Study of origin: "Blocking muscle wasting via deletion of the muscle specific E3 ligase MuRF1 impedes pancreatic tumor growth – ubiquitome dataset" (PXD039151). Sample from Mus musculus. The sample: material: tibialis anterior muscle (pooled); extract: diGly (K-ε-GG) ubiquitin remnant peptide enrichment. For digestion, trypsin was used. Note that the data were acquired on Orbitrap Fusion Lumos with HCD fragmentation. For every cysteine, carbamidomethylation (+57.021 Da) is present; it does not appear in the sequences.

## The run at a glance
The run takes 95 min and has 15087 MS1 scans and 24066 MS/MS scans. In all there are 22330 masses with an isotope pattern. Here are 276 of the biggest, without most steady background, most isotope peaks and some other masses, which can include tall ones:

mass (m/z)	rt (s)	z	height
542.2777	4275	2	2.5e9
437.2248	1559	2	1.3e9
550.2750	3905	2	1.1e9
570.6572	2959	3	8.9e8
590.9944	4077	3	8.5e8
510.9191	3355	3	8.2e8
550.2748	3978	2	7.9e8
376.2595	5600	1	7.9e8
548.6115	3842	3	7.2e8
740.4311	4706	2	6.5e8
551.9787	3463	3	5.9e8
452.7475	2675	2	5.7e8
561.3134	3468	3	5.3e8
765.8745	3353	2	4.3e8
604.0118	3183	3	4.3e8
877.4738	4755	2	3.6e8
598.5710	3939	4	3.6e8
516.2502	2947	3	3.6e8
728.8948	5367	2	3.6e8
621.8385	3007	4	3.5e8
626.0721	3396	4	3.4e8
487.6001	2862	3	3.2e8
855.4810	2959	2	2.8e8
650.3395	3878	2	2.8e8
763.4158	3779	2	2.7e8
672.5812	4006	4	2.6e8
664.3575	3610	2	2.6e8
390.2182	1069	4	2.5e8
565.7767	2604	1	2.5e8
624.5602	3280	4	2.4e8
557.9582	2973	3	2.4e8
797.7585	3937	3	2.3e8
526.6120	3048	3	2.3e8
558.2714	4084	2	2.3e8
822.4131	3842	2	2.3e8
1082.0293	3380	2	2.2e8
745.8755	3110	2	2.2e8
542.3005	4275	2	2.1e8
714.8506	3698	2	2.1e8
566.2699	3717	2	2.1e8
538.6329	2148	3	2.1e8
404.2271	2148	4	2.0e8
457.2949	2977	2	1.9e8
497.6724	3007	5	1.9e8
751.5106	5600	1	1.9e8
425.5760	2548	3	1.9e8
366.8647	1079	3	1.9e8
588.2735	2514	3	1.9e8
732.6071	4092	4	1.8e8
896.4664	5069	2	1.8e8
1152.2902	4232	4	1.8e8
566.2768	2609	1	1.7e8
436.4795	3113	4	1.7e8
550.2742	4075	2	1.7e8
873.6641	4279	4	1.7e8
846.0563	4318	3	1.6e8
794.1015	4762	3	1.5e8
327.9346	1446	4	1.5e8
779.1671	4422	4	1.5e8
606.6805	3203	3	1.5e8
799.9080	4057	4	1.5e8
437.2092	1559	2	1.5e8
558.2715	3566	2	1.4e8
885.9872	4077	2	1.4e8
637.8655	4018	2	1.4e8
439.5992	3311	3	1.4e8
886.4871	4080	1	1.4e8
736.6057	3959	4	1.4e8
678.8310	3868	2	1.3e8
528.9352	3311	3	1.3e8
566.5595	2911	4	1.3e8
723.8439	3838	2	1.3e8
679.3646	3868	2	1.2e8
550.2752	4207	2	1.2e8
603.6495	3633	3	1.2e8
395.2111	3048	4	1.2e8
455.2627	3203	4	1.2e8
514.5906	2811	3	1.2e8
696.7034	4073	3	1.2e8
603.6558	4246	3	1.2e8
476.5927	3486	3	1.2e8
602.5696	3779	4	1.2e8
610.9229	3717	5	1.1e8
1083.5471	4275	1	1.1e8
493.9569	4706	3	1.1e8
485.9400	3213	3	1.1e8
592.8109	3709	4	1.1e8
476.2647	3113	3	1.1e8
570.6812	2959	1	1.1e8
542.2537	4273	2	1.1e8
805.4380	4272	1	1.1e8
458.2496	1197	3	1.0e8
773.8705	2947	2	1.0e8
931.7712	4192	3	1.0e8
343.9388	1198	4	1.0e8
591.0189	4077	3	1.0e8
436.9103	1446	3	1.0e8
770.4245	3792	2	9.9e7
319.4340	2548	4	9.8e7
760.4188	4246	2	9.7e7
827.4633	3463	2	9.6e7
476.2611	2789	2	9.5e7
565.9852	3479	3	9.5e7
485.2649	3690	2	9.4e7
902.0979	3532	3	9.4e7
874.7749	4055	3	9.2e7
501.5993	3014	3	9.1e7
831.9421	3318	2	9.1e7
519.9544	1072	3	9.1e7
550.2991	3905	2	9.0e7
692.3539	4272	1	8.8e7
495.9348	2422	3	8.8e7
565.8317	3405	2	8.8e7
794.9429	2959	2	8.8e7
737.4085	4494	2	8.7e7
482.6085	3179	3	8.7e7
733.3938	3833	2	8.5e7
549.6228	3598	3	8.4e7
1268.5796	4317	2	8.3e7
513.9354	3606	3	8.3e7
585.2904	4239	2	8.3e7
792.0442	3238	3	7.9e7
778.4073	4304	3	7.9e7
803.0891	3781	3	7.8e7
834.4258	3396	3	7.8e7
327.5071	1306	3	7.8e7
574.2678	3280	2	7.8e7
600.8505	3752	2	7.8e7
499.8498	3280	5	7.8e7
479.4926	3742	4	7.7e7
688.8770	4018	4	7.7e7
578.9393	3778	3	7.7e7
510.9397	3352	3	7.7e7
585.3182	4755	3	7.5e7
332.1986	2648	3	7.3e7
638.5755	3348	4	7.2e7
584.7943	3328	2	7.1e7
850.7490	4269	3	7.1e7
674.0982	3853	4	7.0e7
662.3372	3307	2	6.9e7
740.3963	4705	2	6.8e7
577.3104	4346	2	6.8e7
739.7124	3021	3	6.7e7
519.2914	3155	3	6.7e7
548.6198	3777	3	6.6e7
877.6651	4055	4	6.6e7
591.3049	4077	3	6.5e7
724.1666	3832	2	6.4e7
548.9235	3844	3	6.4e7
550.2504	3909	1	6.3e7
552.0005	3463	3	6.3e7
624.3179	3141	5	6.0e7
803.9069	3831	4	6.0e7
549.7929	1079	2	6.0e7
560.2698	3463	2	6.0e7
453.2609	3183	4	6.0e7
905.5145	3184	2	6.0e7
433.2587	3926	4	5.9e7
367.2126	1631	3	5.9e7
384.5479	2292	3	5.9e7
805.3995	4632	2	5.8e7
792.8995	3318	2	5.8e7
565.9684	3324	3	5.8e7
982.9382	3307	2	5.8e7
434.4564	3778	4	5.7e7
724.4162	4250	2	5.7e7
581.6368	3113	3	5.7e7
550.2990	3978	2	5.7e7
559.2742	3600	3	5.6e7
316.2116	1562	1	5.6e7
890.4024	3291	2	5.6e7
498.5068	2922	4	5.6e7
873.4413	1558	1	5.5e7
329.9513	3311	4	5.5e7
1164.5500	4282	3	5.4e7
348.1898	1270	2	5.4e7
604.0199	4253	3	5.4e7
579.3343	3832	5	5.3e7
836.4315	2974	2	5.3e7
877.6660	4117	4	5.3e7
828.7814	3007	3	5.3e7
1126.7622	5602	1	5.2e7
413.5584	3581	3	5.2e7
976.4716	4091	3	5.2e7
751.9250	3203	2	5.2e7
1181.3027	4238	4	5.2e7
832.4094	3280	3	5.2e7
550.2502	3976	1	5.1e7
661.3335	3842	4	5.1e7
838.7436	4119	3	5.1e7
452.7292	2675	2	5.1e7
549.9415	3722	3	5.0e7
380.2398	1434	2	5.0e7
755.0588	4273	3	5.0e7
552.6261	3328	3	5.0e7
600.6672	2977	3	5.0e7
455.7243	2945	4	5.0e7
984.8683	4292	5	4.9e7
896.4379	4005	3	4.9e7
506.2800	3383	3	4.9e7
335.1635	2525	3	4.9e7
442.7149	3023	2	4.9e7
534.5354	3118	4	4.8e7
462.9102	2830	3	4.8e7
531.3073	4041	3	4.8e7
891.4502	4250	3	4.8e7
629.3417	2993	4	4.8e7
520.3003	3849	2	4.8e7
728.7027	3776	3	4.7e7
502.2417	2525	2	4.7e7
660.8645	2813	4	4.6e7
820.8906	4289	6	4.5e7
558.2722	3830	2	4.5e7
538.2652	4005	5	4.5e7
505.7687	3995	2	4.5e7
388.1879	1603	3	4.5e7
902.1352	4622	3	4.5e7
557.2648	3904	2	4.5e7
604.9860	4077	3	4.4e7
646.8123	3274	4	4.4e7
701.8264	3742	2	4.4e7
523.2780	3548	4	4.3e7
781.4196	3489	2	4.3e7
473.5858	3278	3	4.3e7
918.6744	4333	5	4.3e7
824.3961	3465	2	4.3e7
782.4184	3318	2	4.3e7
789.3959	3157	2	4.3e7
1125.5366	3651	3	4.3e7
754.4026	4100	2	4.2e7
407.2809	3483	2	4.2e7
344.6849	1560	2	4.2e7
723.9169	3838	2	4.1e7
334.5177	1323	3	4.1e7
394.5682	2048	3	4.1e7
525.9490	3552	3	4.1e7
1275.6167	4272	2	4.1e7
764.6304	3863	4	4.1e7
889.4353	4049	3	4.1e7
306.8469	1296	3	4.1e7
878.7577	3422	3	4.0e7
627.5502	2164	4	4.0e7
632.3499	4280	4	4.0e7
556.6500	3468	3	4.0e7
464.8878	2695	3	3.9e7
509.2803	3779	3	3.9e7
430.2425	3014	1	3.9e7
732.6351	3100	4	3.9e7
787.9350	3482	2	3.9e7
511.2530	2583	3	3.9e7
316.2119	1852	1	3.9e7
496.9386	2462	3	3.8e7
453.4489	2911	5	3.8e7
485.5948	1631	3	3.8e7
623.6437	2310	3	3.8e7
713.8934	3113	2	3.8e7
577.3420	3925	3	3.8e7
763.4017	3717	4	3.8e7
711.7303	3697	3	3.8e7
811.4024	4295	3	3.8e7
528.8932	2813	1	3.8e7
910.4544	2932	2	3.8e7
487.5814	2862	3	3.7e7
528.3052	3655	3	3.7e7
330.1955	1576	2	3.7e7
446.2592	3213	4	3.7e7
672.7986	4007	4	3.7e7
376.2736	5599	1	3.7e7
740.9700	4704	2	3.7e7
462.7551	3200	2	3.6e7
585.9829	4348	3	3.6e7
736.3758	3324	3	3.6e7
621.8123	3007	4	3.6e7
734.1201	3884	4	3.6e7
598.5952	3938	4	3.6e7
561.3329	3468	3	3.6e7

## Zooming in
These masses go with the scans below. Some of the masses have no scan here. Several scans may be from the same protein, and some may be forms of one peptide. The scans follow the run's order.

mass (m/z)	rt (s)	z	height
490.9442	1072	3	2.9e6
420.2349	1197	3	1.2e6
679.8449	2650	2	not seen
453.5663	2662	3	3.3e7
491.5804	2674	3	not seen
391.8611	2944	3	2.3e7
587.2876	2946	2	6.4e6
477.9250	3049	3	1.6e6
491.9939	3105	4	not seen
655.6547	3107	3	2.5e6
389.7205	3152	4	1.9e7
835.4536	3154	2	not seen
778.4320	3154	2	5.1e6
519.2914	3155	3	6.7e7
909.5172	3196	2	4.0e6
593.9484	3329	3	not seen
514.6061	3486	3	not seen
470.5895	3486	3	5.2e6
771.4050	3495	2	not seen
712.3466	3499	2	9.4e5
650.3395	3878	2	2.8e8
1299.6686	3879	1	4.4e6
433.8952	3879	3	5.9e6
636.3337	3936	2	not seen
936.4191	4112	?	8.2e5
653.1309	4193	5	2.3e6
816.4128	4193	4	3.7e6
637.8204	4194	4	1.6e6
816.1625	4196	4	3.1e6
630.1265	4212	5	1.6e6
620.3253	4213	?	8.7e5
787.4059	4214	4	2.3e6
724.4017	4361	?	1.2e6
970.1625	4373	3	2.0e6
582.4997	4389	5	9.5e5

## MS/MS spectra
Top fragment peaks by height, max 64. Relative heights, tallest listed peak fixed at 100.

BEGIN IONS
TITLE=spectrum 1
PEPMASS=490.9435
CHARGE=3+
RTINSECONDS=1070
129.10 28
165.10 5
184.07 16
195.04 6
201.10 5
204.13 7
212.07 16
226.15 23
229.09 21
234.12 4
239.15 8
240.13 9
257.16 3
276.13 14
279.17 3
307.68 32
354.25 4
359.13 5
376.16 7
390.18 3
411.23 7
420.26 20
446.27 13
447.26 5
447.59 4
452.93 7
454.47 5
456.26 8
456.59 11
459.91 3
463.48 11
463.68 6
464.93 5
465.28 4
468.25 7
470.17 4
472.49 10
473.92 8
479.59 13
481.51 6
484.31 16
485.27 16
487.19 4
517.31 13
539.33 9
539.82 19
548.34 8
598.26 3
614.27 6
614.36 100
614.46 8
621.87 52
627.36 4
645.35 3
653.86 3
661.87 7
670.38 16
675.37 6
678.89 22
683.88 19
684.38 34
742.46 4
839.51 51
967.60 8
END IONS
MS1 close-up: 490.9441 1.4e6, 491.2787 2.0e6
Peptide call: NNFQKPKPAK[GG]GK
Confidence: high, 95%
Peak labels: {"614.36": "y5+", "621.87": "y10++", "839.51": "y7+", "307.68": "y5++", "129.10": "y1-H2O+", "226.15": "int KP", "678.89": "y11++", "229.09": "b2+", "420.26": "y7++", "539.82": "y9-NH3++", "670.38": "y11-NH3++", "484.31": "y8++", "212.07": "b2-NH3+", "485.27": "precursor-NH3+++", "276.13": "int FQ", "446.27": "y3+", "517.31": "y4+", "539.33": "int KPAK[GG]", "548.34": "y9++", "967.60": "y8+", "376.16": "b3+", "452.93": "y11+++", "411.23": "int PAK[GG]", "204.13": "y2+", "201.10": "a2+", "359.13": "b3-NH3+", "742.46": "y6+", "487.19": "b4-NH3+", "354.25": "int KPK", "257.16": "int QK", "390.18": "int NFQ"}

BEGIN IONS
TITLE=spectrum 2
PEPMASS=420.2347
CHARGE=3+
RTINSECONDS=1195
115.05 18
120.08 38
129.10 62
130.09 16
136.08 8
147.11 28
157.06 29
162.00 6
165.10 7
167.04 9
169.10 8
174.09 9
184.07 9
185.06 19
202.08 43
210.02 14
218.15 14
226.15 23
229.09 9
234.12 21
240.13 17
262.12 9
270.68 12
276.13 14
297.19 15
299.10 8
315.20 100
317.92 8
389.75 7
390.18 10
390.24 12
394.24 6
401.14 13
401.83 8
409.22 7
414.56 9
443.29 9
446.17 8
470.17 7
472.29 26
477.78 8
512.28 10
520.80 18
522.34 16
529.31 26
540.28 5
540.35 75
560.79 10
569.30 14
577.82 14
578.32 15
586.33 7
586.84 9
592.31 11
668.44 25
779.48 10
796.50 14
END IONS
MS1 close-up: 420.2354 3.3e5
Peptide call: SNNFQKPKPAK
Confidence: very high, 99%
Peak labels: {"315.20": "y3+", "540.35": "y5+", "129.10": "y1-H2O+", "202.08": "b2+", "120.08": "Imm-F", "147.11": "y1+", "472.29": "y8++", "529.31": "y9++", "668.44": "y6+", "226.15": "int KP", "234.12": "int NF-CO", "185.06": "b2-NH3+", "520.80": "y9-NH3++", "130.09": "y1-NH3+", "578.32": "y10-NH3++ isotope", "297.19": "y3-H2O+", "276.13": "int FQ", "796.50": "y7+", "577.82": "y10-NH3++", "218.15": "y2+", "390.24": "y7-NH3++", "270.68": "y5++", "390.18": "int NFQ", "779.48": "y7-NH3+", "174.09": "a2+", "184.07": "b2-H2O+", "414.56": "precursor-NH3+++", "443.29": "y4+", "262.12": "int NF", "229.09": "int NN", "169.10": "int PA", "299.10": "b3-NH3+", "446.17": "b4-NH3+", "586.33": "y10++", "394.24": "int PKPA"}

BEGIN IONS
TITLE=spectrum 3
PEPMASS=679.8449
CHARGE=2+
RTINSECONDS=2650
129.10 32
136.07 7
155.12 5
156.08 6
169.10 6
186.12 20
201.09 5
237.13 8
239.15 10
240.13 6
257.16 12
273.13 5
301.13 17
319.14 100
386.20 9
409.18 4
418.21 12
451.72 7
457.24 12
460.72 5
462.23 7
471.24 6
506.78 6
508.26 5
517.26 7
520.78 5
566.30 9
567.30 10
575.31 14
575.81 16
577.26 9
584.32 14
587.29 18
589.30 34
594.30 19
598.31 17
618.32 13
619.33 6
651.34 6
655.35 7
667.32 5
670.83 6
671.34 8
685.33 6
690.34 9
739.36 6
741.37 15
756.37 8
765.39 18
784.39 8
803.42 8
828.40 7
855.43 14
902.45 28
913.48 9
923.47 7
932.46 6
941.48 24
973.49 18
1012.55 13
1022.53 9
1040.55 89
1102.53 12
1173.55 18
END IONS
Peptide call: GKAEAHFSLVHY
Confidence: very high, 99%
Peak labels: {"319.14": "y2+", "1040.55": "b10+", "589.30": "b11++", "902.45": "y7+", "941.48": "b9+", "186.12": "b2+", "594.30": "b6+", "765.39": "y6+", "587.29": "y10++", "1173.55": "y10+", "973.49": "y8+", "301.13": "y2-H2O+", "741.37": "b7+", "618.32": "y5+", "1012.55": "a10+", "457.24": "b5+", "1102.53": "y9+", "257.16": "b3+", "418.21": "y3+", "239.15": "b3-H2O+", "1022.53": "b10-H2O+", "386.20": "b4+", "913.48": "a9+", "566.30": "a6+", "671.34": "precursor-NH3++", "237.13": "int VH", "136.07": "Imm-Y", "923.47": "b9-H2O+", "828.40": "b8+", "451.72": "y7++", "462.23": "b9-H2O++", "471.24": "b9++", "651.34": "y11++", "240.13": "b3-NH3+", "169.10": "b2-NH3+", "520.78": "b10++", "201.09": "int AE", "409.18": "int AEAH"}

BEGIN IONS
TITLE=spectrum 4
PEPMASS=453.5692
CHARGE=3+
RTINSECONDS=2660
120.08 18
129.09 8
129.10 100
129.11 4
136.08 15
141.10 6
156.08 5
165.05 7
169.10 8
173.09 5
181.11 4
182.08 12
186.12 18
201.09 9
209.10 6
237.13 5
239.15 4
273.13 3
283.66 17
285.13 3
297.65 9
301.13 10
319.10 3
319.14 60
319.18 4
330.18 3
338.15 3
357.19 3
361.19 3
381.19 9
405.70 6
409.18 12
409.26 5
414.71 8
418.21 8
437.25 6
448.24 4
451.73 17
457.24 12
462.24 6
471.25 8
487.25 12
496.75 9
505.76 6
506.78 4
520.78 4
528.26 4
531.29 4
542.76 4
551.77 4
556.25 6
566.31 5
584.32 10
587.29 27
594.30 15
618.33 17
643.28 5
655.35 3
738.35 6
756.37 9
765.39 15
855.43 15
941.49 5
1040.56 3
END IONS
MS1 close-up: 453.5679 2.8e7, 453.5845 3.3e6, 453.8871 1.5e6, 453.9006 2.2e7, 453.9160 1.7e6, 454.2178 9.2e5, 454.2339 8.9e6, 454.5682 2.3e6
The same neutral mass as scan 3, at another charge and at about the same time. The peaks in common include that scan's b10+, b10++, y2+, y3+, y5+, y6+, y7++ and y10++.
Peptide call: GKAEAHFSLVHY
Confidence: high, 90%
Peak labels: {"319.14": "y2+", "587.29": "y10++", "120.08": "b3-H2O++", "186.12": "b2+", "618.33": "y5+", "451.73": "y7++", "765.39": "y6+", "136.08": "Imm-Y", "594.30": "b6+", "182.08": "y1+", "487.25": "y8++", "457.24": "b5+", "409.18": "int AEAH", "301.13": "y2-H2O+", "297.65": "b6++", "201.09": "int AE", "169.10": "b2-NH3+", "418.21": "y3+", "414.71": "b8++", "471.25": "b9++", "437.25": "int SLVH", "209.10": "int AH", "405.70": "b8-H2O++", "462.24": "b9-H2O++", "566.31": "a6+", "173.09": "int AE-CO", "237.13": "int VH", "941.49": "b9+", "239.15": "b3-H2O+", "531.29": "y4+", "181.11": "int AH-CO", "542.76": "y9-H2O++", "551.77": "y9++", "520.78": "b10++", "1040.56": "b10+", "338.15": "int EAH", "285.13": "int HF"}

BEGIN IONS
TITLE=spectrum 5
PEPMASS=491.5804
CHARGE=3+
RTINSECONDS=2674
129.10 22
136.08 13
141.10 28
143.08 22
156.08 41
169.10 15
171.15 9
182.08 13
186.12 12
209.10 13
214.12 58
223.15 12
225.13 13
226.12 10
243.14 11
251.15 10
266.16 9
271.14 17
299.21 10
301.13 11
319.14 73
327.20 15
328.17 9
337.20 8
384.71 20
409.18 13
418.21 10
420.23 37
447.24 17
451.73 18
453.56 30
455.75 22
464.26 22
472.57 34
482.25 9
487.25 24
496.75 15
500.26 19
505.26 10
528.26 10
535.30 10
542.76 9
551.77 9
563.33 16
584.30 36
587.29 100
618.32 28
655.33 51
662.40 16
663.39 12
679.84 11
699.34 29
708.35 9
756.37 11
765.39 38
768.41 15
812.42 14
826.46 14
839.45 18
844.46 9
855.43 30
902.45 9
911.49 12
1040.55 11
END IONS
Compared with scan 4, the neutral mass is about 114.03 Da heavier. The peaks in common include scan 4's y2+, y3+, y5+, y6+, y7++, y8++, y9++ and y10++. Moved by the same mass, divided by the ion's charge: scan 4's b9++ to 528.26.
Peptide call: GK[GG]AEAHFSLVHY
Confidence: very high, 99%
Peak labels: {"587.29": "y10++", "319.14": "y2+", "765.39": "y6+", "472.57": "y11+++", "855.43": "b7+", "699.34": "y11-H2O++", "618.32": "y5+", "487.25": "y8++", "500.26": "b4+", "451.73": "y7++", "182.08": "y1+", "136.08": "Imm-Y", "409.18": "int AEAH", "301.13": "y2-H2O+", "528.26": "b9++", "418.21": "y3+", "551.77": "y9++", "902.45": "y7+", "542.76": "y9-H2O++", "708.35": "b6+"}

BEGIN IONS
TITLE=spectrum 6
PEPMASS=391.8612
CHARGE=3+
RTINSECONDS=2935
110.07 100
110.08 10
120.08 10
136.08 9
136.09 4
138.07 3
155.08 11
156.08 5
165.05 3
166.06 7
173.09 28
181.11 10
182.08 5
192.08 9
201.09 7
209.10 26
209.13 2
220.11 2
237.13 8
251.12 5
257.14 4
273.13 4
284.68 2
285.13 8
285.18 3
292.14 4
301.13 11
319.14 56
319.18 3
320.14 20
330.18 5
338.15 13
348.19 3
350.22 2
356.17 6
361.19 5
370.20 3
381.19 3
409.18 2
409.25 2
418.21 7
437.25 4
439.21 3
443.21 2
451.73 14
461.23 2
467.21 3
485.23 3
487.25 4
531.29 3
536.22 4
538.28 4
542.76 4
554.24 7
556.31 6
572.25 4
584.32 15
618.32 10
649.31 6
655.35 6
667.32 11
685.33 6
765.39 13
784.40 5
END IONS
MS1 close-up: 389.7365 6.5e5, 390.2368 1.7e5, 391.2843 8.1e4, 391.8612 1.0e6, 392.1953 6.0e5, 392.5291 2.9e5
Compared with scan 3, this peptide measures about 185.11 Da lighter. Shared peaks include that scan's y2+, y3+, y5+, y6+ and y7++. Moved by the same mass: scan 3's b4+ to 201.09 (b2+ here), b6+ to 409.18 (b4+ here).
Peptide call: AEAHFSLVHY
Confidence: very high, 99%
Peak labels: {"110.07": "Imm-H", "319.14": "y2+", "173.09": "a2+", "209.10": "int AH", "451.73": "y7++", "338.15": "int EAH", "765.39": "y6+", "301.13": "y2-H2O+", "120.08": "Imm-F", "181.11": "int AH-CO", "618.32": "y5+", "136.08": "Imm-Y", "237.13": "int VH", "285.13": "int HF", "418.21": "y3+", "201.09": "b2+", "356.17": "int AHF", "182.08": "y1+", "330.18": "int FSL-H2O", "437.25": "int SLVH", "487.25": "y8++", "257.14": "int HF-CO", "542.76": "y9-H2O++", "531.29": "y4+", "348.19": "int FSL", "381.19": "a4+", "350.22": "int LVH", "409.18": "b4+"}

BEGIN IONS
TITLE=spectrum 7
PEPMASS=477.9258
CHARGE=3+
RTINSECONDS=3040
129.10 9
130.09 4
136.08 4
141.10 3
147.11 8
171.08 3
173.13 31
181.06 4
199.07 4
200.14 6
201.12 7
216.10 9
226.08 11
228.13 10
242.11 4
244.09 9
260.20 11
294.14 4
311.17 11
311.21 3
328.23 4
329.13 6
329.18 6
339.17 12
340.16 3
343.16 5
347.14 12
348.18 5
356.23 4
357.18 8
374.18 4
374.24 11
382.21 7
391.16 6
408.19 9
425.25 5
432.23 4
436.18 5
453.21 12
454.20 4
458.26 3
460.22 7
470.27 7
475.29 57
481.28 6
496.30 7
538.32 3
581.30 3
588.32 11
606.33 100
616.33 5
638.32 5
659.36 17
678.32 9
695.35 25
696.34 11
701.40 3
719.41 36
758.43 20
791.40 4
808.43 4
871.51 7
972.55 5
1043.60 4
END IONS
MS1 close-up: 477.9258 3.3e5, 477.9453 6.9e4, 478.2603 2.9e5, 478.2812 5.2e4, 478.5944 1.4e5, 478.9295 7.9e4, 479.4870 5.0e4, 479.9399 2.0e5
Peptide call: ENLNK[GG]LMTNLK
Confidence: very high, 99%
Peak labels: {"606.33": "y5+", "475.29": "y4+", "719.41": "y6+", "695.35": "b5-H2O+", "453.21": "b4-H2O+", "339.17": "b3-H2O+", "347.14": "int MTN", "226.08": "b2-H2O+", "260.20": "y2+", "374.24": "y3+", "588.32": "y5-H2O+", "228.13": "int NL", "216.10": "a2+", "244.09": "b2+", "129.10": "y1-H2O+", "147.11": "y1+", "460.22": "int LMTN", "481.28": "y7++", "329.13": "int MTN-H2O", "329.18": "a3+", "200.14": "int NL-CO", "348.18": "b5-H2O++", "356.23": "y3-H2O+", "808.43": "b6-H2O+", "130.09": "y1-NH3+", "458.26": "y4-NH3+", "701.40": "y6-H2O+"}

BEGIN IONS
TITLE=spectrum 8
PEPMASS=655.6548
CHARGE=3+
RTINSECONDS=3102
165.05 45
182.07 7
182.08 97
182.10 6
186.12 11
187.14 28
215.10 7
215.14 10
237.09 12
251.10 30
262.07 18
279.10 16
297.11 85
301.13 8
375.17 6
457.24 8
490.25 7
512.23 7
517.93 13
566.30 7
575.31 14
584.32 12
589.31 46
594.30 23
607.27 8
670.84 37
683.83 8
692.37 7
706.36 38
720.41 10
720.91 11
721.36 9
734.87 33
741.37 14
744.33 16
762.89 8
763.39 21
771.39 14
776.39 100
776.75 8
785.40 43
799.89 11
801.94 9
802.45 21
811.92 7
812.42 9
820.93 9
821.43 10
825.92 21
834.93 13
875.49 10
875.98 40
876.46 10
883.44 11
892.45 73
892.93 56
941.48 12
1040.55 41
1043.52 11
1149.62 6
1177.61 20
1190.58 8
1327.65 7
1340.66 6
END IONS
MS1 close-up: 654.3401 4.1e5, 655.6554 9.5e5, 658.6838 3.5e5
Relative to scan 4, the neutral mass is about 606.26 Da heavier. Recurring here: that scan's b2+, b5+, b6+, b9+, b10+ and y1+.
Peptide call: GKAEAHFSLVHYAGTVDY
Confidence: very high, 99%
Peak labels: {"776.39": "b15-H2O++", "182.08": "y1+", "297.11": "y2+", "892.45": "b17++", "589.31": "b11++", "785.40": "b15++", "1040.55": "b10+", "706.36": "b13++", "670.84": "b12++", "734.87": "b14++", "594.30": "b6+", "825.92": "b16-H2O++", "1177.61": "b11+", "279.10": "y2-H2O+", "741.37": "b7+", "834.93": "b16++", "941.48": "b9+", "186.12": "b2+", "883.44": "b17-H2O++", "607.27": "y6-H2O+", "457.24": "b5+", "301.13": "int HY", "215.10": "int VD", "566.30": "a6+", "1149.62": "a11+"}

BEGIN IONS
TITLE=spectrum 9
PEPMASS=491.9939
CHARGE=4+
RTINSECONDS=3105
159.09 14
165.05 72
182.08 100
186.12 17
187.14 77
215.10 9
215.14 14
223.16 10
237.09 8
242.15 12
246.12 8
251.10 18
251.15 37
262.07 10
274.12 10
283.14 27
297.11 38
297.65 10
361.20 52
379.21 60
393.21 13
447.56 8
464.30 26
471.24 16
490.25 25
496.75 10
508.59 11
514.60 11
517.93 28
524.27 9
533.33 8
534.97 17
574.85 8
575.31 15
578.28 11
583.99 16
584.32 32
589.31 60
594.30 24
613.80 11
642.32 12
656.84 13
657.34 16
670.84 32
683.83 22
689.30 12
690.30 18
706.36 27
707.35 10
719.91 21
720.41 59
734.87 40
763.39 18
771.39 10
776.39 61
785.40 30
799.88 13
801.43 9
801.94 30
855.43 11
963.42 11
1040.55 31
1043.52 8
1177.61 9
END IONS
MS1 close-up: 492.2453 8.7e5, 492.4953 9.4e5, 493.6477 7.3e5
Same neutral mass as scan 8, in a different charge state and at about the same time. The peaks in common include that scan's b11+, b11++, b12++, b13++, b14++, b15++, y1+ and y2+.
Peptide call: GKAEAHFSLVHYAGTVDY
Confidence: very high, 99%
Peak labels: {"182.08": "y1+", "776.39": "b15-H2O++", "589.31": "b11++", "734.87": "b14++", "297.11": "y2+", "670.84": "b12++", "1040.55": "b10+", "785.40": "b15++", "706.36": "b13++", "490.25": "b14+++", "594.30": "b6+", "186.12": "b2+", "471.24": "b9++", "393.21": "b11+++", "297.65": "b6++", "1177.61": "b11+", "447.56": "b12+++"}

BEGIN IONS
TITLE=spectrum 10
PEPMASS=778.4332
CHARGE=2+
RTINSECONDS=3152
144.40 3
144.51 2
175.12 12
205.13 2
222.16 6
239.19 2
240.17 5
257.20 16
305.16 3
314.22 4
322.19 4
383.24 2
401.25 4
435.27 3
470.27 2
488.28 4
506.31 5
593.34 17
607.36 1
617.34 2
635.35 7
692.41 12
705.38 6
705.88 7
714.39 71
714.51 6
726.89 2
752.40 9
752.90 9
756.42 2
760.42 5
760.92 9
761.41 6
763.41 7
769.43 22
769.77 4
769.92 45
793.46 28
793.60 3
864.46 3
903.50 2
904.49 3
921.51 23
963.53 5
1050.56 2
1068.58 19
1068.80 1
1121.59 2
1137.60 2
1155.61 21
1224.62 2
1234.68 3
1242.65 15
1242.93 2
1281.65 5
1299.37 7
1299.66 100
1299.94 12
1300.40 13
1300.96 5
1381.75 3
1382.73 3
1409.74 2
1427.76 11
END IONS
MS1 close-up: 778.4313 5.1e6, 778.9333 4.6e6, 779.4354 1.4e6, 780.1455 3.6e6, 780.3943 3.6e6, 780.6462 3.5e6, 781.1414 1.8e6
Peptide call: KKGSSFQTVSALFR
Confidence: very high, 99%
Peak labels: {"1299.66": "y12+", "714.39": "y13++", "769.92": "precursor-NH3++", "793.46": "y7+", "921.51": "y8+", "769.43": "precursor-H2O++", "1155.61": "y10+", "1068.58": "y9+", "593.34": "y5+", "257.20": "b2+", "1242.65": "y11+", "692.41": "y6+", "175.12": "y1+", "1427.76": "y13+", "705.88": "y13-NH3++", "763.41": "b7+", "635.35": "b6+", "705.38": "y13-H2O++", "240.17": "b2-NH3+", "1281.65": "y12-H2O+", "963.53": "b9+", "506.31": "y4+", "314.22": "b3+", "488.28": "b5+", "322.19": "y2+", "401.25": "b4+", "305.16": "y2-NH3+", "1381.75": "b13+", "435.27": "y3+", "864.46": "b8+", "1234.68": "b12+", "904.49": "y8-NH3+", "1121.59": "b11+", "1409.74": "y13-H2O+", "239.19": "b2-H2O+", "1224.62": "y11-H2O+", "1050.56": "b10+", "903.50": "y8-H2O+", "1137.60": "y10-H2O+", "617.34": "b6-H2O+", "383.24": "b4-H2O+", "470.27": "b5-H2O+", "607.36": "a6+"}

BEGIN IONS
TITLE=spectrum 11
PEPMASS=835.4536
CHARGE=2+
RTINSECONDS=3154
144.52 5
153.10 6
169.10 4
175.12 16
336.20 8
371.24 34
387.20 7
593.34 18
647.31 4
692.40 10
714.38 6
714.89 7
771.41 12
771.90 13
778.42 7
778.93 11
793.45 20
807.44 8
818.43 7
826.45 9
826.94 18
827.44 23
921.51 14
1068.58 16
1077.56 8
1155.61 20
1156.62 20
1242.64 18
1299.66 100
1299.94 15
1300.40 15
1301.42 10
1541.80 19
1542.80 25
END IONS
Relative to scan 10, this peptide measures about 114.04 Da heavier. Recurring here: that scan's y5+, y6+, y7+, y8+, y9+, y10+, y11+ and y12+. Shifted by that mass, divided by the ion's charge: that scan's b2+ to 371.24, b9+ to 1077.56, y13+ to 1541.80, y13++ to 771.41.
Peptide call: KK[GG]GSSFQTVSALFR
Confidence: moderate, 75%
Other possibilities: K[GG]KGSSFQTVSALFR [very low, 25%]
Peak labels (first sequence): {"1299.66": "y12+", "371.24": "b2+", "1542.80": "y13+ isotope", "827.44": "precursor-NH3++ isotope", "793.45": "y7+", "1156.62": "y10+ isotope", "1155.61": "y10+", "1541.80": "y13+", "1242.64": "y11+", "826.94": "precursor-NH3++", "593.34": "y5+", "175.12": "y1+", "1068.58": "y9+", "921.51": "y8+", "771.90": "y13++ isotope", "771.41": "y13++", "692.40": "y6+", "826.45": "precursor-H2O++", "1077.56": "b9+", "387.20": "int K[GG]GS"}

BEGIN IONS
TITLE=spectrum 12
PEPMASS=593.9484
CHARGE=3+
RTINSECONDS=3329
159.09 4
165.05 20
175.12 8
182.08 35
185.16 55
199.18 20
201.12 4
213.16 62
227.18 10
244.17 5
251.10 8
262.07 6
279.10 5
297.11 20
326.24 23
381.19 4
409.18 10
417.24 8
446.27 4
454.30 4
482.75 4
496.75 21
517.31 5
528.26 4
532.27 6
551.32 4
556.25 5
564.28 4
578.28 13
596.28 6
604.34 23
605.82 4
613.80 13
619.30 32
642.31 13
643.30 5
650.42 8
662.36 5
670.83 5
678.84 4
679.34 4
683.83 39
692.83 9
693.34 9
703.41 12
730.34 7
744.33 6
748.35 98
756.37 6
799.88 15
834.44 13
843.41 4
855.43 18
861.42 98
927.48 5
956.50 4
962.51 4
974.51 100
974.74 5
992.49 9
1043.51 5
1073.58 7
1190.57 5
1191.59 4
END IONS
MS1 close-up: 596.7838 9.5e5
Relative to scan 8, the neutral mass is about 185.12 Da lighter. Shared peaks include that scan's y1+ and y2+. Shifted by that mass: that scan's b6+ to 409.18 (b4+ here), b7+ to 556.25 (b5+ here), b9+ to 756.37 (b7+ here), b10+ to 855.43 (b8+ here), b11+ to 992.49 (b9+ here).
Peptide call: AEAHFSLVHYAGTVDY
Confidence: very high, 99%
Peak labels: {"683.83": "b13-H2O++", "182.08": "y1+", "496.75": "b9++", "297.11": "y2+", "855.43": "b8+", "799.88": "b15++", "642.31": "b12++", "578.28": "b10++", "613.80": "b11++", "409.18": "b4+", "693.34": "b13++ isotope", "692.83": "b13++", "992.49": "b9+", "756.37": "b7+", "279.10": "y2-H2O+", "556.25": "b5+", "381.19": "a4+", "528.26": "a5+"}

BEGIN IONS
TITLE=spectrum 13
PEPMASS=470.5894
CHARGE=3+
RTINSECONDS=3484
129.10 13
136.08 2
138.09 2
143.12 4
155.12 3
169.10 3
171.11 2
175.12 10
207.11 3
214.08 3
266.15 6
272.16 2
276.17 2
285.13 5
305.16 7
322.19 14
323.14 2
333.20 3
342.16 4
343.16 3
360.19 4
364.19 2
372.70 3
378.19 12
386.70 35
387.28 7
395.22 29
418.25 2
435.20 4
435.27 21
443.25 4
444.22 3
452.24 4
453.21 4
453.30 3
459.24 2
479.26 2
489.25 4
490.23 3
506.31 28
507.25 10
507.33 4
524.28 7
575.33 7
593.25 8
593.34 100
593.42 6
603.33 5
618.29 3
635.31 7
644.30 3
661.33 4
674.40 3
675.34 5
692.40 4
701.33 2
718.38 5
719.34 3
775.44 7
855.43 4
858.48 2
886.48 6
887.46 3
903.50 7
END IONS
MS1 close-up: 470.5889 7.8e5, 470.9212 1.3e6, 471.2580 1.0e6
Peptide call: unknown

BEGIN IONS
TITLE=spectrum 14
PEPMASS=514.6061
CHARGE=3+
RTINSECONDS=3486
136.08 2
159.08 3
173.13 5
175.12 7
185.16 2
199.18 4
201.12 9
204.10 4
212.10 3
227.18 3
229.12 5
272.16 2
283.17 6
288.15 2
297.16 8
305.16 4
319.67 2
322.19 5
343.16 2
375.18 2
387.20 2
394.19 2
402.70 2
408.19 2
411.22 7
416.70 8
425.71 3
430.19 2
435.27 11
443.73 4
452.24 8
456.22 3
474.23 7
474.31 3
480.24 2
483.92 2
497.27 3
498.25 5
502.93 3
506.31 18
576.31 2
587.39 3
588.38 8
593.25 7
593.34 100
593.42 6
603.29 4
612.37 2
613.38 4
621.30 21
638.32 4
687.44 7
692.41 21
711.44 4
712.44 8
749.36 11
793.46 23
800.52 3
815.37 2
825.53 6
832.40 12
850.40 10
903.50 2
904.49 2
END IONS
Against scan 10, this peptide measures about 14.06 Da lighter. Recurring here: that scan's y1+, y2+, y3+, y4+, y5+, y6+ and y7+. Shifted by that mass: that scan's b4+ to 387.20 (b3+ here), b5+ to 474.23 (b4+ here), b6+ to 621.30 (b5+ here), b7+ to 749.36 (b6+ here), b8+ to 850.40 (b7+ here).
Peptide call: K[GG]GSSFQTVSALFR
Confidence: very high, 99%
Peak labels: {"593.34": "y5+", "793.46": "y7+", "621.30": "b5+", "692.41": "y6+", "506.31": "y4+", "832.40": "b7-H2O+", "435.27": "y3+", "749.36": "b6+", "850.40": "b7+", "201.12": "int TV", "416.70": "b7-H2O++", "175.12": "y1+", "474.23": "b4+", "173.13": "int TV-CO", "322.19": "y2+", "305.16": "y2-NH3+", "603.29": "b5-H2O+", "425.71": "b7++", "456.22": "b4-H2O+", "159.08": "int SA", "375.18": "b6++", "387.20": "b3+", "904.49": "y8-NH3+", "272.16": "int SAL", "576.31": "y5-NH3+", "903.50": "y8-H2O+"}

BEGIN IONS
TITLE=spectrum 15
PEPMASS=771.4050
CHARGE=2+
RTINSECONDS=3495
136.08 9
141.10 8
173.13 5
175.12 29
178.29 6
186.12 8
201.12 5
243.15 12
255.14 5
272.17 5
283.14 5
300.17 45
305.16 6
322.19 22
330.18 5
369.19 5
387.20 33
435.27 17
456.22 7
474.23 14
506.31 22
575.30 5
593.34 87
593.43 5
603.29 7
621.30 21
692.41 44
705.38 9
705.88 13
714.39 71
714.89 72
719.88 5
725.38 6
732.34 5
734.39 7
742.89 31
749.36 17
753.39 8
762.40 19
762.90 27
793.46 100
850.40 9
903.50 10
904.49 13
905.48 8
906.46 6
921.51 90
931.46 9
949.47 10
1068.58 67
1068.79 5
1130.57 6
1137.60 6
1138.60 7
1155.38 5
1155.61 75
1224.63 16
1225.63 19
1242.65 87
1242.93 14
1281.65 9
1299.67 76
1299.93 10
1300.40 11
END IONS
The same neutral mass as scan 14, in a different charge state and at about the same time. Shared peaks include that scan's b7+, y1+, y2+, y3+, y4+, y5+, y6+ and y7+.
Peptide call: K[GG]GSSFQTVSALFR
Confidence: very high, 99%
Peak labels: {"793.46": "y7+", "921.51": "y8+", "1242.65": "y11+", "593.34": "y5+", "1299.67": "y12+", "1155.61": "y10+", "1068.58": "y9+", "300.17": "b2+", "692.41": "y6+", "387.20": "b3+", "175.12": "y1+", "762.90": "precursor-NH3++", "506.31": "y4+", "322.19": "y2+", "621.30": "b5+", "1225.63": "y11-NH3+", "762.40": "precursor-H2O++", "435.27": "y3+", "749.36": "b6+", "1224.63": "y11-H2O+", "474.23": "b4+", "904.49": "y8-NH3+", "903.50": "y8-H2O+", "949.47": "b8+", "850.40": "b7+", "931.46": "b8-H2O+", "1281.65": "y12-H2O+", "603.29": "b5-H2O+", "1138.60": "y10-NH3+", "456.22": "b4-H2O+", "1137.60": "y10-H2O+", "305.16": "y2-NH3+", "272.17": "a2+", "283.14": "b2-NH3+", "201.12": "int TV", "369.19": "b3-H2O+", "732.34": "b6-NH3+", "173.13": "int TV-CO"}

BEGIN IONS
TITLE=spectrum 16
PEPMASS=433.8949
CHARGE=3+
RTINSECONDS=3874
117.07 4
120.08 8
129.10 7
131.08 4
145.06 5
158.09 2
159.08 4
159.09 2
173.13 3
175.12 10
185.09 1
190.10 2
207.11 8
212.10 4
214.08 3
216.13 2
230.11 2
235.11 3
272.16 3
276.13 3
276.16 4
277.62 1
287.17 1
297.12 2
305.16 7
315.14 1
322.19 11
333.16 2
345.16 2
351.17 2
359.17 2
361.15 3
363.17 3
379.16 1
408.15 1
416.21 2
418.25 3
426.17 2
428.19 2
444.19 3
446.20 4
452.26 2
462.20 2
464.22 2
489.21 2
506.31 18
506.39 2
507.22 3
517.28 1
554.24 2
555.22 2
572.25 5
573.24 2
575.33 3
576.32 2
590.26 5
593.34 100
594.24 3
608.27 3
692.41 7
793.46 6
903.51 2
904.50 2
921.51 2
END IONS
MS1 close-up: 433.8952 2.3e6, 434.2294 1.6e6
Compared with scan 10, the neutral mass is about 256.19 Da lighter. The peaks in common include that scan's y1+, y2+, y4+, y5+, y6+, y7+ and y8+. Shifted by that mass: scan 10's b4+ to 145.06 (b2+ here), b6+ to 379.16 (b4+ here), b7+ to 507.22 (b5+ here), b8+ to 608.27 (b6+ here).
Peptide call: GSSFQTVSALFR
Confidence: very high, 99%
Peak labels: {"593.34": "y5+", "506.31": "y4+", "322.19": "y2+", "175.12": "y1+", "207.11": "int SF-CO", "120.08": "Imm-F", "305.16": "y2-NH3+", "692.41": "y6+", "793.46": "y7+", "590.26": "b6-H2O+", "145.06": "b2+", "117.07": "a2+", "131.08": "int SA-CO", "212.10": "int QT-H2O", "159.08": "int SA", "608.27": "b6+", "272.16": "int SAL", "214.08": "b3-H2O+", "418.25": "y3-NH3+", "575.33": "y5-H2O+", "235.11": "int SF", "507.22": "b5+", "361.15": "b4-H2O+", "416.21": "int QTVS", "452.26": "y8-H2O++", "158.09": "y1-NH3+", "464.22": "int SFQT", "921.51": "y8+", "904.50": "y8-NH3+", "351.17": "a4+", "489.21": "b5-H2O+", "230.11": "int QT", "903.51": "y8-H2O+", "379.16": "b4+"}

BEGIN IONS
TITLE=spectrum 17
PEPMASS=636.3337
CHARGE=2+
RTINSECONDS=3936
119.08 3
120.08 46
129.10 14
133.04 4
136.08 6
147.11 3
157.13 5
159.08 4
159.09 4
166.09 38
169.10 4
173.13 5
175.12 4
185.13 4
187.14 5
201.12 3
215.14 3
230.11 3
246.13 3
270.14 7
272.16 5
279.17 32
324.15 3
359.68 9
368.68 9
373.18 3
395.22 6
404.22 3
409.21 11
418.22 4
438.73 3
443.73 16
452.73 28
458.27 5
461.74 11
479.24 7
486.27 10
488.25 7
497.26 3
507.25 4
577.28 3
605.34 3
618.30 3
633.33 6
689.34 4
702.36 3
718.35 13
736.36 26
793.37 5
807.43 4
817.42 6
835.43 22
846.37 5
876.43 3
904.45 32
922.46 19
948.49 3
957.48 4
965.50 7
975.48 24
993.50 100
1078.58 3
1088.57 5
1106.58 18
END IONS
Peptide call: KGSSFQTVSALF
Confidence: very high, 99%
Peak labels: {"993.50": "b10+", "120.08": "Imm-F", "166.09": "y1+", "904.45": "b9-H2O+", "279.17": "y2+", "452.73": "b9-H2O++", "736.36": "b7+", "975.48": "b10-H2O+", "835.43": "b8+", "922.46": "b9+", "1106.58": "b11+", "718.35": "b7-H2O+", "409.21": "b8-H2O++", "461.74": "b9++", "368.68": "b7++", "359.68": "b7-H2O++", "965.50": "a10+", "488.25": "b10-H2O++", "817.42": "b8-H2O+", "1088.57": "b11-H2O+", "157.13": "int AL-CO", "173.13": "int TV-CO", "272.16": "int SAL", "185.13": "int AL", "159.08": "int SA", "418.22": "b8++", "169.10": "b2-NH3+", "507.25": "b5+", "618.30": "b6-NH3+", "230.11": "int QT", "201.12": "int TV", "497.26": "b10++"}

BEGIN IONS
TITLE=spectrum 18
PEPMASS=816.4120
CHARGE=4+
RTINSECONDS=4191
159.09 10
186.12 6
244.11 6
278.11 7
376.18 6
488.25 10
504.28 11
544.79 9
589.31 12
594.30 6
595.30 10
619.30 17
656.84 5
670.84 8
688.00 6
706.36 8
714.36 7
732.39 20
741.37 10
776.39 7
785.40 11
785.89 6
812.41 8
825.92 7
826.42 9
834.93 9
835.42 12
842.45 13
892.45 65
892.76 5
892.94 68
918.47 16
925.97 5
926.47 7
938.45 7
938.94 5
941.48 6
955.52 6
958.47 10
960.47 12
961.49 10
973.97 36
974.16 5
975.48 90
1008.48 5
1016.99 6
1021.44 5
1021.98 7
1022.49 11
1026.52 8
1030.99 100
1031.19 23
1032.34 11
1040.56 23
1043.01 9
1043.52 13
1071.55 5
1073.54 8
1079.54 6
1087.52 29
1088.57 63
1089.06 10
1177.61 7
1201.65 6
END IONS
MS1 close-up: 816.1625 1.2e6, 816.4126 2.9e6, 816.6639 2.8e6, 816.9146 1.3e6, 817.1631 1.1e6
Peptide call: GKAEAHFSLVHYAGTVDYNIIGWLDK[GG]N[Deamidated]K isolated at M+1
Confidence: high, 90%
Peak labels: {"1030.99": "b19++", "975.48": "y7+", "892.45": "b17++", "1088.57": "y8+", "973.97": "b18++", "1087.52": "b20++", "1040.56": "b10+", "732.39": "y5+", "619.30": "y4+", "918.47": "y6+", "1043.52": "y17++ isotope", "589.31": "b11++", "504.28": "y3+", "1022.49": "b19-NH3++", "785.40": "b15++", "958.47": "y7-NH3+", "961.49": "y16++", "159.09": "Imm-W", "488.25": "y7++", "595.30": "b17+++", "741.37": "b7+", "834.93": "b16++", "826.42": "b16-NH3++", "1043.01": "y17++", "544.79": "y8++", "706.36": "b13++", "670.84": "b12++", "278.11": "int YN", "926.47": "y15++ isotope", "1021.98": "b19-H2O++", "776.39": "b15-H2O++", "825.92": "b16-H2O++", "1177.61": "b11+", "941.48": "b9+", "186.12": "b2+", "1201.65": "y9+", "244.11": "int GW", "594.30": "b6+", "925.97": "y15++", "1071.55": "y8-NH3+"}

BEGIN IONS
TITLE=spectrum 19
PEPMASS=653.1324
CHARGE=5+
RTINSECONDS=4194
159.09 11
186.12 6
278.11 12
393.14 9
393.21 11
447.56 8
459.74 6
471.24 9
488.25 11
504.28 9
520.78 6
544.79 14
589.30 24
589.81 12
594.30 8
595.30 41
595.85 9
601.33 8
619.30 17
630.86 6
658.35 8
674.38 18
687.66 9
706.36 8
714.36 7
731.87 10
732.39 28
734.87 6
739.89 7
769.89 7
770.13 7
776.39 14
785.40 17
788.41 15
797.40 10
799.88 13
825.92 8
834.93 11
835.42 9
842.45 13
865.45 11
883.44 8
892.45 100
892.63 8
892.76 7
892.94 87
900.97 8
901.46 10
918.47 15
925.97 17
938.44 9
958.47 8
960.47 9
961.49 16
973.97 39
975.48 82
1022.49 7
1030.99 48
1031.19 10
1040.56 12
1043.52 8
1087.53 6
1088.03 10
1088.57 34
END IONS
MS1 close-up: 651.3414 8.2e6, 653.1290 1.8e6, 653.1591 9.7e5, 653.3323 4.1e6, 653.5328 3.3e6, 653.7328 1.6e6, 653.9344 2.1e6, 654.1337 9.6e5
Relative to scan 9, the neutral mass is about 1296.68 Da heavier. The peaks in common include scan 9's b9++, b10+, b11++, b11+++, b12+++, b13++, b14++ and b15++.
Peptide call: GKAEAHFSLVHYAGTVDYNIIGWLDK[GG]N[Deamidated]K
Confidence: high, 85%
Peak labels: {"892.45": "b17++", "975.48": "y7+", "1030.99": "b19++", "595.30": "b17+++", "973.97": "b18++", "1088.57": "y8+", "732.39": "y5+", "589.30": "b11++", "785.40": "b15++", "619.30": "y4+", "925.97": "y15++", "961.49": "y16++", "788.41": "y12-H2O++", "918.47": "y6+", "776.39": "b15-H2O++", "544.79": "y8++", "1040.56": "b10+", "278.11": "int YN", "393.21": "b11+++", "488.25": "y7++", "834.93": "b16++", "159.09": "Imm-W", "797.40": "y12++", "1088.03": "b20++ isotope", "687.66": "b19+++", "471.24": "b9++", "504.28": "y3+", "393.14": "int DYN", "658.35": "y10++", "883.44": "b17-H2O++", "601.33": "y9++", "594.30": "b6+", "958.47": "y7-NH3+", "447.56": "b12+++", "706.36": "b13++", "825.92": "b16-H2O++", "1022.49": "b19-NH3++", "739.89": "y11++", "520.78": "b10++", "186.12": "b2+", "1087.53": "b20++", "459.74": "y6++", "734.87": "b14++"}

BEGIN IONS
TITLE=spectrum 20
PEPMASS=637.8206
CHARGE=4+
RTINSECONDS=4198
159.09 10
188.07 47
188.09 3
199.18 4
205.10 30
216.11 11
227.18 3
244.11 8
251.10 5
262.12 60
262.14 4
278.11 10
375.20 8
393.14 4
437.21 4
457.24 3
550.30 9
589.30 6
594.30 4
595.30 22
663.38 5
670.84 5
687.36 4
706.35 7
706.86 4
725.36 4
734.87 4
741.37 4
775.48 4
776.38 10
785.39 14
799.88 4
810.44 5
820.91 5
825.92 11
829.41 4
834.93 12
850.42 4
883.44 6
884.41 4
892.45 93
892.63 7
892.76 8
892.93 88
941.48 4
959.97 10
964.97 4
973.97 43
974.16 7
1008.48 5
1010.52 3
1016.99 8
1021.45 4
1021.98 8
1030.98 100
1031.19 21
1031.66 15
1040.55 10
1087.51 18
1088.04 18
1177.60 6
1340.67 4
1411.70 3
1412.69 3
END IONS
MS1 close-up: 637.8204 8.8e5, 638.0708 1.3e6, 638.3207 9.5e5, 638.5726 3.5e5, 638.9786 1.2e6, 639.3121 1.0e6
Compared with scan 9, the neutral mass is about 583.31 Da heavier. Shared peaks include scan 9's b6+, b10+, b11+, b11++, b12++, b13++, b14++ and b15++.
Peptide call: GKAEAHFSLVHYAGTVDYNIIGW
Confidence: very high, 99%
Peak labels: {"1030.98": "b19++", "892.45": "b17++", "262.12": "y2+", "973.97": "b18++", "205.10": "y1+", "595.30": "b17+++", "785.39": "b15++", "834.93": "b16++", "825.92": "b16-H2O++", "776.38": "b15-H2O++", "159.09": "Imm-W", "1040.55": "b10+", "278.11": "int YN", "244.11": "y2-H2O+", "1021.98": "b19-H2O++", "375.20": "y3+", "706.35": "b13++", "883.44": "b17-H2O++", "589.30": "b11++", "1177.60": "b11+", "670.84": "b12++", "734.87": "b14++", "741.37": "b7+", "1340.67": "b12+", "393.14": "int DYN", "964.97": "b18-H2O++", "594.30": "b6+", "725.36": "b20+++", "199.18": "int II-CO", "941.48": "b9+", "457.24": "b5+", "227.18": "int II", "1411.70": "b13+"}

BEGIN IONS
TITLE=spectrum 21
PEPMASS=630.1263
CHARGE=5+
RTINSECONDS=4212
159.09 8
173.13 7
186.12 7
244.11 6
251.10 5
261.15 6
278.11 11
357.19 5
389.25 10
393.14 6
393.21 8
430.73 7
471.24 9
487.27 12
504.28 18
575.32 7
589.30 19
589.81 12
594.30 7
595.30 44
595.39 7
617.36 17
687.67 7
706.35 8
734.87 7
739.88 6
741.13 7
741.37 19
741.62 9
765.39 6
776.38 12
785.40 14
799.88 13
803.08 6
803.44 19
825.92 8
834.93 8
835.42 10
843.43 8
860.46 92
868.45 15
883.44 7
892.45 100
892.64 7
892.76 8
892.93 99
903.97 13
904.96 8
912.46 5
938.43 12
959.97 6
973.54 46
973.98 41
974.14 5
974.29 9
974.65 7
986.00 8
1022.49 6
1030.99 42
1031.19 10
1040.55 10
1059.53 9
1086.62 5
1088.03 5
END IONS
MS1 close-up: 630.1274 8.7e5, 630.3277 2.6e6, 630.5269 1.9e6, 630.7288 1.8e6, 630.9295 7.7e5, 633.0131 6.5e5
Relative to scan 20, the neutral mass is about 598.34 Da heavier. Shared peaks include that scan's b13++, b14++, b15++, b16++, b17++, b17+++, b18++ and b19++. Shifted by that mass: scan 20's y1+ to 803.44 (y6+ here), y2+ to 860.46 (y7+ here), y3+ to 973.54 (y8+ here).
Peptide call: GKAEAHFSLVHYAGTVDYNIIGWLDKNK
Confidence: very high, 99%
Peak labels: {"892.45": "b17++", "860.46": "y7+", "973.54": "y8+", "595.30": "b17+++", "1030.99": "b19++", "973.98": "b18++", "803.44": "y6+", "741.37": "b7+", "589.30": "b11++", "504.28": "y4+", "617.36": "y5+", "868.45": "y15++", "785.40": "b15++", "903.97": "y16++", "776.38": "b15-H2O++", "487.27": "y8++", "278.11": "int YN", "1040.55": "b10+", "389.25": "y3+", "835.42": "b16++ isotope", "471.24": "b9++", "834.93": "b16++", "825.92": "b16-H2O++", "393.21": "b11+++", "843.43": "y7-NH3+", "706.35": "b13++", "159.09": "Imm-W", "186.12": "b2+", "883.44": "b17-H2O++", "594.30": "b6+", "430.73": "y7++", "734.87": "b14++", "687.67": "b19+++", "244.11": "int GW", "393.14": "int DYN", "261.15": "y2+", "739.88": "y12++", "1022.49": "b19-NH3++", "357.19": "int IGW", "1086.62": "y9+"}

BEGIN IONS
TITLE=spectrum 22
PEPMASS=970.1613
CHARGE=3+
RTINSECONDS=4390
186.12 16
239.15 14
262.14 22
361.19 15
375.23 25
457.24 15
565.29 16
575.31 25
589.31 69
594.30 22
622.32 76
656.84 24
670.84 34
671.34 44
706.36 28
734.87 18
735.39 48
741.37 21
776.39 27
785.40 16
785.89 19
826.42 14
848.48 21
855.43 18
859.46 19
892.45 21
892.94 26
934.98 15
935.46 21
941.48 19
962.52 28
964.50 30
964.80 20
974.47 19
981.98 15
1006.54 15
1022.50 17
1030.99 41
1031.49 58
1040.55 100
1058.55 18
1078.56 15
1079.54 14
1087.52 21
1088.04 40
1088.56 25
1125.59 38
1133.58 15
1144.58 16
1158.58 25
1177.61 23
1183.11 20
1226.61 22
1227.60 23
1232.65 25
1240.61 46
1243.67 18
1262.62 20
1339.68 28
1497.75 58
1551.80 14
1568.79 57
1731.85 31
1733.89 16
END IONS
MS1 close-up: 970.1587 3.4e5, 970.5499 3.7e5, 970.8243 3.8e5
Relative to scan 21, the neutral mass is about 238.13 Da lighter. Shared peaks include that scan's b7+, b10+, b11++, b13++, b14++, b15++, b17++ and b19++. Shifted by that mass: scan 21's y6+ to 565.29 (y4+ here), y7+ to 622.32 (y5+ here), y8+ to 735.39 (y6+ here), y9+ to 848.48 (y7+ here).
Peptide call: GKAEAHFSLVHYAGTVDYNIIGW[Trp->Kynurenin]LDK
Confidence: high, 90%
Peak labels: {"1040.55": "b10+", "622.32": "y5+", "589.31": "b11++", "1031.49": "b19++ isotope", "1497.75": "y13+", "1568.79": "y14+", "735.39": "y6+", "1240.61": "y10+", "671.34": "b12++ isotope", "1030.99": "b19++", "1125.59": "y9+", "670.84": "b12++", "1731.85": "y15+", "964.50": "precursor-NH3+++", "1339.68": "y11+", "962.52": "y8+", "706.36": "b13++", "776.39": "b15-H2O++", "375.23": "y3+", "1177.61": "b11+", "594.30": "b6+", "1226.61": "y21++", "262.14": "y2+", "1087.52": "b20++", "741.37": "b7+", "892.45": "b17++", "848.48": "y7+", "941.48": "b9+", "734.87": "b14++", "785.40": "b15++", "186.12": "b2+", "565.29": "y4+", "934.98": "y16++", "457.24": "b5+", "361.19": "int IGW[Trp->Kynurenin]", "239.15": "b3-H2O+", "826.42": "b16-NH3++"}

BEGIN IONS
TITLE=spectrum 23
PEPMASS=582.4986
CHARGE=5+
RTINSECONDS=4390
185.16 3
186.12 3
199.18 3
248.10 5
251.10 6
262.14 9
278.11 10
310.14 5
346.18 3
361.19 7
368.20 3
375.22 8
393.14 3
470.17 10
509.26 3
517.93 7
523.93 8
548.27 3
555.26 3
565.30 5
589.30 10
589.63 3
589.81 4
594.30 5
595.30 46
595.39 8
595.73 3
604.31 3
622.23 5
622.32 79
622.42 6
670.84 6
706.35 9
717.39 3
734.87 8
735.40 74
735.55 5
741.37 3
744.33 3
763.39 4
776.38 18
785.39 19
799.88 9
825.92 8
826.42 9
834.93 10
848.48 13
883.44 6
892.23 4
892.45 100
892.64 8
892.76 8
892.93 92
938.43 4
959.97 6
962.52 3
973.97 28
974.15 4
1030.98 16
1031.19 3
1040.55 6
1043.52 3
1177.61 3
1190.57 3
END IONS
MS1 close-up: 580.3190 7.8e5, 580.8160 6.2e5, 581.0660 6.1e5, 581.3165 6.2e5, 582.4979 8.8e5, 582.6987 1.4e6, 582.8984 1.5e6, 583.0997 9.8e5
The same neutral mass as scan 22, at another charge and at about the same time. Shared peaks include scan 22's b19++, y2+, y3+, y4+, y5+, y6+, y7+ and y8+.
Peptide call: GKAEAHFSLVHYAGTVDYNIIGW[Trp->Kynurenin]LDK
Confidence: high, 90%
Peak labels: {"892.45": "b17++", "622.32": "y5+", "735.40": "y6+", "595.30": "b17+++", "973.97": "b18++", "785.39": "b15++", "776.38": "b15-H2O++", "1030.98": "b19++", "848.48": "y7+", "278.11": "int YN", "834.93": "b16++", "589.30": "b11++", "262.14": "y2+", "826.42": "b16-NH3++", "706.35": "b13++", "825.92": "b16-H2O++", "734.87": "b14++", "523.93": "b15+++", "375.22": "y3+", "361.19": "int IGW[Trp->Kynurenin]", "670.84": "b12++", "1040.55": "b10+", "883.44": "b17-H2O++", "248.10": "int GW[Trp->Kynurenin]", "565.30": "y4+", "594.30": "b6+", "368.20": "y6++", "604.31": "y5-H2O+", "548.27": "y4-NH3+", "962.52": "y8+", "186.12": "b2+", "717.39": "y6-H2O+", "1177.61": "b11+", "393.14": "int DYN", "741.37": "b7+"}

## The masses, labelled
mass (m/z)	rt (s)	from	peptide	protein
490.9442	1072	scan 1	NNFQKPKPAK[GG]GK	Myh4 (or a close relative)
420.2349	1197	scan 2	SNNFQKPKPAK	Myh4 (or a close relative)
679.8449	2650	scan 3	GKAEAHFSLVHY	Myh4 (or a close relative)
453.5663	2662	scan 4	GKAEAHFSLVHY	Myh4 (or a close relative)
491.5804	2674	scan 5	GK[GG]AEAHFSLVHY	Myh4 (or a close relative)
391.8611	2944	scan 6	AEAHFSLVHY	Myh4 (or a close relative)
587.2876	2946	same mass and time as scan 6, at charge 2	AEAHFSLVHY	Myh4 (or a close relative)
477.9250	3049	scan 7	ENLNK[GG]LMTNLK	Myh4 (or a close relative)
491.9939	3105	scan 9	GKAEAHFSLVHYAGTVDY	Myh4 (or a close relative)
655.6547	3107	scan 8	GKAEAHFSLVHYAGTVDY	Myh4 (or a close relative)
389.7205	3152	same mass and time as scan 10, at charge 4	KKGSSFQTVSALFR	Myh4 (or a close relative)
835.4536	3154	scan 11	KK[GG]GSSFQTVSALFR (site uncertain)	Myh4 (or a close relative)
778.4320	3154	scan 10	KKGSSFQTVSALFR	Myh4 (or a close relative)
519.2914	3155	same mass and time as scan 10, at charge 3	KKGSSFQTVSALFR	Myh4 (or a close relative)
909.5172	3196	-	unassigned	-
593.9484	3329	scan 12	AEAHFSLVHYAGTVDY	Myh4 (or a close relative)
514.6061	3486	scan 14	K[GG]GSSFQTVSALFR	Myh4 (or a close relative)
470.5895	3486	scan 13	unassigned	-
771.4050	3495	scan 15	K[GG]GSSFQTVSALFR	Myh4 (or a close relative)
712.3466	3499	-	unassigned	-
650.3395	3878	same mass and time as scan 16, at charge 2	GSSFQTVSALFR	Myh4 (or a close relative)
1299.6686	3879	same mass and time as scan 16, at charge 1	GSSFQTVSALFR	Myh4 (or a close relative)
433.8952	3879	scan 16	GSSFQTVSALFR	Myh4 (or a close relative)
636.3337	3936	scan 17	KGSSFQTVSALF	Myh4 (or a close relative)
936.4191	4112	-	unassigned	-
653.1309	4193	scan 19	GKAEAHFSLVHYAGTVDYNIIGWLDK[GG]N[Deamidated]K	Myh4
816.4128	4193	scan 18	GKAEAHFSLVHYAGTVDYNIIGWLDK[GG]N[Deamidated]K isolated at M+1	Myh4
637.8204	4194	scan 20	GKAEAHFSLVHYAGTVDYNIIGW	Myh4
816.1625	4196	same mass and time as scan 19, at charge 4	GKAEAHFSLVHYAGTVDYNIIGWLDK[GG]N[Deamidated]K	Myh4
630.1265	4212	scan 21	GKAEAHFSLVHYAGTVDYNIIGWLDKNK	Myh4
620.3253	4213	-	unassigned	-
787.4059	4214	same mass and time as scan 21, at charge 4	GKAEAHFSLVHYAGTVDYNIIGWLDKNK	Myh4
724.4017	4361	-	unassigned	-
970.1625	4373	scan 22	GKAEAHFSLVHYAGTVDYNIIGW[Trp->Kynurenin]LDK	Myh4
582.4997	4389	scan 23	GKAEAHFSLVHYAGTVDYNIIGW[Trp->Kynurenin]LDK	Myh4

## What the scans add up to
- Scans 1, 2, 3, 4, 5, 6, 7, 8, 9, 10, 11, 12, 14, 15, 16, 17, 18, 19, 20, 21, 22 and 23: 14 peptides of Myosin-4 (Myh4, Q5SX39). These scans cover residues 563-601 and 643-667 of its 1939 residues. 11 of the peptides could also come from a close relative.